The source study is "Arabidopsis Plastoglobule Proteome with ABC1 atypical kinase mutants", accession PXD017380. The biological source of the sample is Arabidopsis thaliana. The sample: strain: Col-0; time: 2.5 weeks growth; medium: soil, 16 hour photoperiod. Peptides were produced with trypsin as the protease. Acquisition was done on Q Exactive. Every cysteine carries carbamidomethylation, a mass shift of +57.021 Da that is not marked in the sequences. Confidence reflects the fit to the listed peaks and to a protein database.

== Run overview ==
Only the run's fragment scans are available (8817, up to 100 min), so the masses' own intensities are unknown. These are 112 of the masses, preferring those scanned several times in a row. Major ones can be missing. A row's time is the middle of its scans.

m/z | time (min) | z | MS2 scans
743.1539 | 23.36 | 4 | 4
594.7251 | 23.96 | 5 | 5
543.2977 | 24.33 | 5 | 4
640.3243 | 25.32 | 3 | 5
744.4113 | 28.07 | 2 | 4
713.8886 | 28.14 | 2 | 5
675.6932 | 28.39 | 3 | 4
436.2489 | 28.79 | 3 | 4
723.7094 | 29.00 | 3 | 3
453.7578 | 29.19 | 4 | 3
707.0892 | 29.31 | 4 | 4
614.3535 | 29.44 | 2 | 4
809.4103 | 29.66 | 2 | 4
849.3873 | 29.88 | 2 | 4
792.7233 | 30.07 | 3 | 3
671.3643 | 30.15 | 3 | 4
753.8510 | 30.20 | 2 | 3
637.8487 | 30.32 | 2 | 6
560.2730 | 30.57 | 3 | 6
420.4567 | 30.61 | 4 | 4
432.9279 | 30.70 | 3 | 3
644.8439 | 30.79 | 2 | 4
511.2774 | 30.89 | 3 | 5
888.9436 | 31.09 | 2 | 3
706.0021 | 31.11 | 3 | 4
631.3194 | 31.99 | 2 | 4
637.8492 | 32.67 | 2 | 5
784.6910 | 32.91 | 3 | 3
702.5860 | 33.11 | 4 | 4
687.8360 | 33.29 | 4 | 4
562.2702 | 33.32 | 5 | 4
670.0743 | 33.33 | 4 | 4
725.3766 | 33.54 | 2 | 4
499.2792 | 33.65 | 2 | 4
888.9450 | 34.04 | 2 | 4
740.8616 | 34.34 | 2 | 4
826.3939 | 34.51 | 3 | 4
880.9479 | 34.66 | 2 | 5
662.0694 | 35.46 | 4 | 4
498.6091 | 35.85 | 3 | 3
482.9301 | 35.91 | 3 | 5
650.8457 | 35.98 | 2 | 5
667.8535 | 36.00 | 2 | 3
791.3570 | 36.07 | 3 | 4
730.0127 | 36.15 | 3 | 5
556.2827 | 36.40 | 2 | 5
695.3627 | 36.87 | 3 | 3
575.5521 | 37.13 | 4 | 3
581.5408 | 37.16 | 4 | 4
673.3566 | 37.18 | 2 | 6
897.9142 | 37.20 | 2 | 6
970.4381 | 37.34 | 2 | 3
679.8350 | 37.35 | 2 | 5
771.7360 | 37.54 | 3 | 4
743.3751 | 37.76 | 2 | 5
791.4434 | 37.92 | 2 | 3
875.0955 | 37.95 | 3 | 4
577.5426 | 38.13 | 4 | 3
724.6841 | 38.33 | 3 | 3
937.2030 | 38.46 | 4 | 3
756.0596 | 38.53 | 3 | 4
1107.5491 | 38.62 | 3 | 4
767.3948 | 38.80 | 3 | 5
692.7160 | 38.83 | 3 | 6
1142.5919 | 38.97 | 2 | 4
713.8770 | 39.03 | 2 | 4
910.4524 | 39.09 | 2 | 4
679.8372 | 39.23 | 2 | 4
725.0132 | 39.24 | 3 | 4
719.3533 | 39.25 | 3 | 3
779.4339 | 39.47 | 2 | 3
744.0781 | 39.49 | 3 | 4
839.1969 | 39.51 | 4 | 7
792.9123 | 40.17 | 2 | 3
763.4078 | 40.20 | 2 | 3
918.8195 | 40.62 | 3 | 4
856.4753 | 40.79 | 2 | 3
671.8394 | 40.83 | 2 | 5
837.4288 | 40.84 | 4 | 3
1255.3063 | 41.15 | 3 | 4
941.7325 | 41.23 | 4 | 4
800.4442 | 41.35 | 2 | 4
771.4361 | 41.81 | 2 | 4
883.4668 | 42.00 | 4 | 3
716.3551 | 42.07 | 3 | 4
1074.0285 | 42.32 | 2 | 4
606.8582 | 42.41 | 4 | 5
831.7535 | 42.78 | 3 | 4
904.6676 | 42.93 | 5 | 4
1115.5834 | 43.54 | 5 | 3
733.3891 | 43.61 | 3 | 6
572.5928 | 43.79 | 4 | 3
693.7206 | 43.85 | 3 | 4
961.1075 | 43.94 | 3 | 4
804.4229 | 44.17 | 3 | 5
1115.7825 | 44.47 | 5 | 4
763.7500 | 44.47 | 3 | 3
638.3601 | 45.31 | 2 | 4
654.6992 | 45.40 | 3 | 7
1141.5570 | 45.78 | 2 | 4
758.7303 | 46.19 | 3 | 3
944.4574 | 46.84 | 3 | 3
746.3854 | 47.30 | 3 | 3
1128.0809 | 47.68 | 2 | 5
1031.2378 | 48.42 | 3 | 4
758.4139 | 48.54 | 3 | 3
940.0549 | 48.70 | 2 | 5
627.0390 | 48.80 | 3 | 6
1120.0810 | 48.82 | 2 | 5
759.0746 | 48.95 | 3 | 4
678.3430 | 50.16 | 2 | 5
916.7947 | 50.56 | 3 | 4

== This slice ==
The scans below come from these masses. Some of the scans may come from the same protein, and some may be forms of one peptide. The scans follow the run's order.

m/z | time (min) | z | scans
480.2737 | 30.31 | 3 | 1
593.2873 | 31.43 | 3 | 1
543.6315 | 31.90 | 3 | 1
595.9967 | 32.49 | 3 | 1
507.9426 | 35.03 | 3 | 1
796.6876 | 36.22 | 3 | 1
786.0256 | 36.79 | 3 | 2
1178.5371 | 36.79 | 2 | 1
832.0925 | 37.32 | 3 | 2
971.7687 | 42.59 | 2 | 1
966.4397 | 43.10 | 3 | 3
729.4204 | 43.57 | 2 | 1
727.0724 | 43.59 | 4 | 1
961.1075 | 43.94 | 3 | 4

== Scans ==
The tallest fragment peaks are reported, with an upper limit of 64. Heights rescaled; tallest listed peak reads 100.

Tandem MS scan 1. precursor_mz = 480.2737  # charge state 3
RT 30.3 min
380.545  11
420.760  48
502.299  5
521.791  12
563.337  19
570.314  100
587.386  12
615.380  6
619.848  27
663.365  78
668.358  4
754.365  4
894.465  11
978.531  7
Fragment matches: 420.760 [y7^2], 521.791 [y9^2 +SD], 570.314 [y10^2 +P], 380.545 [y10^3], 619.848 [y11^2 +V], 663.365 [y12^2 +S]
Top candidate: ISVPSDLRPVEAR
Match probability: 90%
Source protein: DExH-box ATP-dependent RNA helicase DExH10 (HEN2, Q9ZVW2)

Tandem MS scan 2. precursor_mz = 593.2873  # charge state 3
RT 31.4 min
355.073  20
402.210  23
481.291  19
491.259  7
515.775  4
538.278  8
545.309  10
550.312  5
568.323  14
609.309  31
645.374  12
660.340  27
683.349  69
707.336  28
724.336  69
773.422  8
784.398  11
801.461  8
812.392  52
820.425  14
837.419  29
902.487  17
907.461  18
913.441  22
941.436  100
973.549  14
Fragment matches: 609.309 [y5], 724.336 [y6 +D], 837.419 [y7 +L], 481.291 [b4], 568.323 [b5 +S], 683.349 [b6 +D], 812.392 [b7 +E], 941.436 [b8 +E], 545.309 [y5-CH4SO], 660.340 [y6-CH4SO], 773.422 [y7-CH4SO], 550.312 [b5-H2O], 784.398 [a7], 913.441 [a8]
Top candidate: NRPLSDEELDAM[+15.9949]FPK
Match probability: 99%
Source protein: hypothetical protein (AN1_LOCUS26742, A0A654GF01)

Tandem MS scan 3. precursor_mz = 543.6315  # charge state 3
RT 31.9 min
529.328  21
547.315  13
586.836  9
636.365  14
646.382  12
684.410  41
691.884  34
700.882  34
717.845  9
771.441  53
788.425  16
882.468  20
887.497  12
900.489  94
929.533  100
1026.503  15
Fragment matches: 547.315 [y5], 646.382 [y6 +V], 929.533 [y9 +PSV], 529.328 [y10^2 +K], 586.836 [y11^2 +D], 636.365 [y12^2 +V], 700.882 [y13^2 +E], 691.884 [y13-H2O^2]
Top candidate: DIEVDKPSVVLEASK
Match probability: 90%
Source protein: Protein TIC 40, chloroplastic (TIC40, Q9FMD5)

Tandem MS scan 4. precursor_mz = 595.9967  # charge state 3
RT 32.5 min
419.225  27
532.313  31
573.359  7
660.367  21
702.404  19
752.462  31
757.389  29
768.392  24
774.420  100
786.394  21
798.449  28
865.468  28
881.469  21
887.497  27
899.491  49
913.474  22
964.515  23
Fragment matches: 419.225 [y4], 532.313 [y5 +L], 660.367 [y6 +Q], 774.420 [y7 +N], 887.497 [y8 +I], 786.394 [b7], 899.491 [b8 +L], 757.389 [y7-NH3], 768.392 [b7-H2O], 881.469 [b8-H2O]
Top candidate: AKEEQLSLINQLNSAK
Match probability: 90%
Source protein: MAR-binding filament-like protein 1 (MFP1, Q9LW85)

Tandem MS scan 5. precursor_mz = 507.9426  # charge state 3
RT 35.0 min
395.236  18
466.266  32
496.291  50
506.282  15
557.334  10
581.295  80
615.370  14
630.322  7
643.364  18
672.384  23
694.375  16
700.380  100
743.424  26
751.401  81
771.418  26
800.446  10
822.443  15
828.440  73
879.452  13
Fragment matches: 395.236 [y3 +FTK], 466.266 [y4 +A], 581.295 [y5 +D], 694.375 [y6 +L], 751.401 [y7 +G], 822.443 [y8 +A], 879.452 [y9 +G], 496.291 [b4], 643.364 [b5 +F], 700.380 [b6 +G], 771.418 [b7 +A], 828.440 [b8 +G], 672.384 [a6], 743.424 [a7], 800.446 [a8]
Top candidate: LRPEFGAGLDAFTK
Match probability: 99%
Source protein: Guanylate-binding family protein (GBPL3, F4KG14)

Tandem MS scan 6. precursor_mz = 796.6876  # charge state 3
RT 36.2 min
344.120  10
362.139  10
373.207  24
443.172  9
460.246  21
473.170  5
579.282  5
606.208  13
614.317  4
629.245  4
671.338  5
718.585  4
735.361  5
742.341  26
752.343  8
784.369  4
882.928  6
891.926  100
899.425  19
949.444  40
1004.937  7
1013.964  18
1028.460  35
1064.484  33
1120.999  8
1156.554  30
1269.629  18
Fragment matches: 373.207 [y3 +PEK], 460.246 [y4 +S], 752.343 [y6 +YE], 899.425 [y7 +F], 1028.460 [y8 +E], 1156.554 [y9 +K], 1269.629 [y10 +L], 735.361 [y12^2 +EA], 891.926 [y15^2 +PTD], 949.444 [y16^2 +D], 1013.964 [y17^2 +E], 1064.484 [y18^2 +T], 1120.999 [y19^2 +P[+15.9949]], 362.139 [b3 +M[+15.9949]P[+15.9949]T], 606.208 [b5 +ED], 784.369 [y13-NH3^2], 882.928 [y15-H2O^2], 473.170 [b4-H2O]
Top candidate: M[+15.9949]P[+15.9949]TEDPTDEALKEFYESPEK
Match probability: 90%
Source protein: Lipoxygenase 2, chloroplastic (LOX2, P38418)

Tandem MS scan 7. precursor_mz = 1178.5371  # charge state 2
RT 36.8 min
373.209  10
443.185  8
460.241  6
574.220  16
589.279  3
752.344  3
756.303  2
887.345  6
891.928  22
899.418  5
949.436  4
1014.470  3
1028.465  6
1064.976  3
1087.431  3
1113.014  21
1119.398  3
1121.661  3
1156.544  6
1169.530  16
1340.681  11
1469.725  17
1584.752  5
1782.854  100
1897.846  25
Compared with scan 6, the neutral mass is about 31.98 Da lighter. Recurring here: scan 6's y3, y4, y6, y7, y8, y9, y15^2 and y16^2. Moved by the same mass: that scan's b5 to 574.220.
Fragment matches: 373.209 [y3 +PEK], 460.241 [y4 +S], 589.279 [y5 +E], 752.344 [y6 +Y], 899.418 [y7 +F], 1028.465 [y8 +E], 1156.544 [y9 +K], 1340.681 [y11 +AL], 1469.725 [y12 +E], 1584.752 [y13 +D], 1782.854 [y15 +PT], 891.928 [y15^2], 1897.846 [y16 +D], 949.436 [y16^2], 1113.014 [y19^2 +PTE], 574.220 [b5], 887.345 [b8 +PTD], 1087.431 [b10 +EA], 1169.530 [parent-H2O^2]
Top candidate: MPTEDPTDEALKEFYESPEK
Match probability: 99%
Source protein: Lipoxygenase 2, chloroplastic (LOX2, P38418)

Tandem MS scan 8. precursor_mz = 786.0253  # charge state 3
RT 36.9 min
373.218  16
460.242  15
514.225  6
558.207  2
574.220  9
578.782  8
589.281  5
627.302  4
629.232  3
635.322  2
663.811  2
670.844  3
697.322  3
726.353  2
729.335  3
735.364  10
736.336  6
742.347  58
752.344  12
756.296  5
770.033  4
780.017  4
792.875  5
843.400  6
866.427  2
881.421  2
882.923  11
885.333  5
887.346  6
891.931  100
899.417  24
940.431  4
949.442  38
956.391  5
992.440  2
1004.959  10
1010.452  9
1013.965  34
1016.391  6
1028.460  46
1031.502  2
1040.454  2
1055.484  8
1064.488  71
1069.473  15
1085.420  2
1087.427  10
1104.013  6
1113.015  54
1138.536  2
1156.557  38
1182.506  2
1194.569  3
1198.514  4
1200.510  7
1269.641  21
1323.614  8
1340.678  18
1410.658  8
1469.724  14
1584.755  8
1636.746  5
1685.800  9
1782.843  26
The same neutral mass as scan 7, in a different charge state and at about the same time. The peaks in common include scan 7's y9, y11, y12, y13, y15, y15^2, y16^2 and y19^2.
Fragment matches: 460.242 [y4], 589.281 [y5 +E], 752.344 [y6 +Y], 899.417 [y7 +F], 1028.460 [y8 +E], 1156.557 [y9 +K], 578.782 [y9^2], 1269.641 [y10 +L], 635.322 [y10^2], 1340.678 [y11 +A], 670.844 [y11^2], 1469.724 [y12 +E], 735.364 [y12^2], 1584.755 [y13 +D], 792.875 [y13^2], 1685.800 [y14 +T], 843.400 [y14^2], 1782.843 [y15 +P], 891.931 [y15^2], 949.442 [y16^2 +D], 1013.965 [y17^2 +E], 1064.488 [y18^2 +T], 1113.015 [y19^2 +P], 742.347 [y19^3], 574.220 [b5], 887.346 [b8 +PTD], 1016.391 [b9 +E], 1087.427 [b10 +A], 1200.510 [b11 +L], 729.335 [b13^2 +KE], 992.440 [b17^2], 1010.452 [y8-H2O], 1138.536 [y9-H2O], 726.353 [y12-H2O^2], 882.923 [y15-H2O^2], 940.431 [y16-H2O^2], 1004.959 [y17-H2O^2], 1055.484 [y18-H2O^2], 1104.013 [y19-H2O^2], 1182.506 [b11-H2O], 780.017 [parent-H2O^3], 627.302 [int PTDEAL]
Top candidate: MPTEDPTDEALKEFYESPEK
Match probability: 99%
Source protein: Lipoxygenase 2, chloroplastic (LOX2, P38418)

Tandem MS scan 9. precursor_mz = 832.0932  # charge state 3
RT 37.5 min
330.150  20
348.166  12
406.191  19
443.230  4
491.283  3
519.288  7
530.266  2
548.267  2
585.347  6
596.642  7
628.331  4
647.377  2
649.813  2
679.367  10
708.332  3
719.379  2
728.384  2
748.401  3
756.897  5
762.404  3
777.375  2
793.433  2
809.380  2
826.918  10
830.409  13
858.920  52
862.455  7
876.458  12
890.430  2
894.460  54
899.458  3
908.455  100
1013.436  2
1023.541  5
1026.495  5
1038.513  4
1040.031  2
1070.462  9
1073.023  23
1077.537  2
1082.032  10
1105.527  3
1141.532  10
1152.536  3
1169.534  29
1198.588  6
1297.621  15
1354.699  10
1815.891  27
Fragment matches: 679.367 [y6], 406.191 [b3 +YEL], 519.288 [b4 +L], 647.377 [b5 +K], 1198.588 [b10], 628.331 [b11^2 +G], 1354.699 [b12 +V], 728.384 [b13^2 +T], 756.897 [b14^2 +G], 830.409 [b15^2 +M[+15.9949]], 858.920 [b16^2 +G], 1815.891 [b17 +V], 908.455 [b17^2], 1038.513 [b19^2 +PY], 1082.032 [b20^2 +S], 719.379 [b13-H2O^2], 899.458 [b17-H2O^2], 1073.023 [b20-H2O^2]
Top candidate: YELLKPTSEHGVTGM[+15.9949]GVPYSISI
Match probability: 99%
Source protein: Lipoxygenase 2, chloroplastic (LOX2, P38418)

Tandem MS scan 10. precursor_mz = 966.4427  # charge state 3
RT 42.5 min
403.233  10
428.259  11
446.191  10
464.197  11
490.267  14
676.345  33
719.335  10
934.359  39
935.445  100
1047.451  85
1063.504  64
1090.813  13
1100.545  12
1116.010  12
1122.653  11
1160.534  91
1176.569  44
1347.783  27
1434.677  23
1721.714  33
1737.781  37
Fragment matches: 403.233 [y3 +EVR], 490.267 [y4 +S], 676.345 [y5 +W], 935.445 [y7 +GW[+15.9949]], 1063.504 [y8 +Q], 1434.677 [y11 +EEL], 1737.781 [y14 +TSD], 464.197 [b3 +HYY], 934.359 [b7], 1047.451 [b8 +L], 1160.534 [b9 +I], 446.191 [b3-H2O]
Top candidate: HYYPDEELITSDEELQGW[+15.9949]WSEVR
Match probability: 70%
Lower-ranked matches: other, 30%
Source protein: Lipoxygenase 2, chloroplastic (LOX2, P38418), if the peptide is right

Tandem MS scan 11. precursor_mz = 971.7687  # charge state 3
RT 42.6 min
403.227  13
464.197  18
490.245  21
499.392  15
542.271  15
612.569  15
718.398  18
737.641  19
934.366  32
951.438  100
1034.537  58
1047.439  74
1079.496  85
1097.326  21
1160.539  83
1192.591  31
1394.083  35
Fragment matches: 403.227 [y3 +EVR], 951.438 [y7], 1079.496 [y8 +Q], 1192.591 [y9 +L], 464.197 [b3 +HYY], 934.366 [b7], 1047.439 [b8 +L], 1160.539 [b9 +I]
Top candidate: HYYPDEELITSDEELQGW[+31.9898]WSEVR
Match probability: 20%
Lower-ranked matches: HYYPDEELITSDEELQGWW[+31.9898]SEVR, 20%; other, 60%
The site of the modification is ambiguous.
Source protein: Lipoxygenase 2, chloroplastic (LOX2, P38418), if the peptide is right

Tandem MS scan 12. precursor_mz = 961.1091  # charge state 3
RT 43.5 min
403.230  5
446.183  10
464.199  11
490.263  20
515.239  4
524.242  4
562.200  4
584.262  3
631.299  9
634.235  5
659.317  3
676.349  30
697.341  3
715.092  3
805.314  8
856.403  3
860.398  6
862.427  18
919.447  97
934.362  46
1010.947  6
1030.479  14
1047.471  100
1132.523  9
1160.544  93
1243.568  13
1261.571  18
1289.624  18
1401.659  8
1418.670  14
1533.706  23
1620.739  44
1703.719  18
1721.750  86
Fragment matches: 403.230 [y3 +EVR], 490.263 [y4 +S], 676.349 [y5 +W], 862.427 [y6 +W], 919.447 [y7 +G], 1289.624 [y10 +ELQ], 1418.670 [y11 +E], 1533.706 [y12 +D], 1620.739 [y13 +S], 464.199 [b3 +HYY], 805.314 [b6 +PDE], 934.362 [b7 +E], 1160.544 [b9 +LI], 1261.571 [b10 +T], 631.299 [b10^2], 1721.750 [b14], 659.317 [y5-NH3], 1030.479 [y8-NH3], 515.239 [y8-H2O^2], 1401.659 [y11-NH3], 446.183 [b3-H2O], 1243.568 [b10-H2O], 1703.719 [b14-H2O], 584.262 [int PDEEL], 697.341 [int PDEELI]
Top candidate: HYYPDEELITSDEELQGWWSEVR
Match probability: 99%
Source protein: Lipoxygenase 2, chloroplastic (LOX2, P38418)

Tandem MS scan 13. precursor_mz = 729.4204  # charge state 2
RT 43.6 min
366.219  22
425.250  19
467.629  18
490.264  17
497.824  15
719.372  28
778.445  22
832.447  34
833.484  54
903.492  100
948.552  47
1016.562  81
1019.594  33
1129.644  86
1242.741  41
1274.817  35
Fragment matches: 719.372 [y6], 832.447 [y7 +L], 903.492 [y8 +A], 1016.562 [y9 +L], 1129.644 [y10 +L], 1242.741 [y11 +I]
Top candidate: QSILLALQELSSR
Match probability: 99%
Source protein: DExH-box ATP-dependent RNA helicase DExH10 (HEN2, Q9ZVW2)

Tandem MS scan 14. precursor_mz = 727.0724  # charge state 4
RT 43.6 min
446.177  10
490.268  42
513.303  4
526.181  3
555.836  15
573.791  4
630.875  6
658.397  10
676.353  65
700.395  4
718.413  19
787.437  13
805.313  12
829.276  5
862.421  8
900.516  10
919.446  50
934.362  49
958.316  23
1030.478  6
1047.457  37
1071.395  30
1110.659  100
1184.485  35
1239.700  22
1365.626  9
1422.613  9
Fragment matches: 490.268 [y4], 676.353 [y5 +W], 862.421 [y6 +W], 919.446 [y7 +G], 805.313 [b6], 958.316 [b7 +E[+23.9581]], 1071.395 [b8 +L], 1184.485 [b9 +I], 1030.478 [y8-NH3], 446.177 [b3-H2O]
Top candidate: HYYPDEELITSDEELQGWWSEVR + an aluminium ion in place of three protons (+23.958 Da) (site open)
Match probability: 40%
Lower-ranked matches: other, 60%
Source protein: Lipoxygenase 2, chloroplastic (LOX2, P38418), if the peptide is right

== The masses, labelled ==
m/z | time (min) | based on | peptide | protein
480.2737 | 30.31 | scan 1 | ISVPSDLRPVEAR | HEN2
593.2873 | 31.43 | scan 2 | NRPLSDEELDAM[+15.9949]FPK | hypothetical protein (A0A654GF01)
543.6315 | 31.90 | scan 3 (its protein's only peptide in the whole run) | DIEVDKPSVVLEASK | TIC40 (rests on one peptide)
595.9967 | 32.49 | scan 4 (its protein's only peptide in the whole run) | AKEEQLSLINQLNSAK | MFP1 (rests on one peptide)
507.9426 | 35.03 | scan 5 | LRPEFGAGLDAFTK | GBPL3
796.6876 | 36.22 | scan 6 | M[+15.9949]P[+15.9949]TEDPTDEALKEFYESPEK | LOX2
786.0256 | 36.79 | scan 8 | MPTEDPTDEALKEFYESPEK | LOX2
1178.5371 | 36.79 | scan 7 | MPTEDPTDEALKEFYESPEK | LOX2
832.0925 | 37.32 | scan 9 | YELLKPTSEHGVTGM[+15.9949]GVPYSISI | LOX2
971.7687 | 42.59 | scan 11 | HYYPDEELITSDEELQGW[+31.9898]WSEVR (only a guess) | LOX2, if the peptide is right
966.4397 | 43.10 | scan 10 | HYYPDEELITSDEELQGW[+15.9949]WSEVR (uncertain) | LOX2, if the peptide is right
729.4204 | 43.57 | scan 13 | QSILLALQELSSR | HEN2
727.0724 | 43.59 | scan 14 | HYYPDEELITSDEELQGWWSEVR with an aluminium ion in place of three protons (+23.958 Da); the site is not settled (only a guess) | LOX2, if the peptide is right
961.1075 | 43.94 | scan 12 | HYYPDEELITSDEELQGWWSEVR | LOX2

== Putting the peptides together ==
- Scans 1 and 13: 2 peptides of DExH-box ATP-dependent RNA helicase DExH10 (HEN2, Q9ZVW2). These scans cover residues 697-722 of its 995 residues.
- Scans 6, 7, 8, 9 and 12: 3 peptides of Lipoxygenase 2, chloroplastic (LOX2, P38418). These scans cover residues 687-709, 771-790 and 874-896 of its 896 residues. Scans 10, 11 and 14 may belong here too.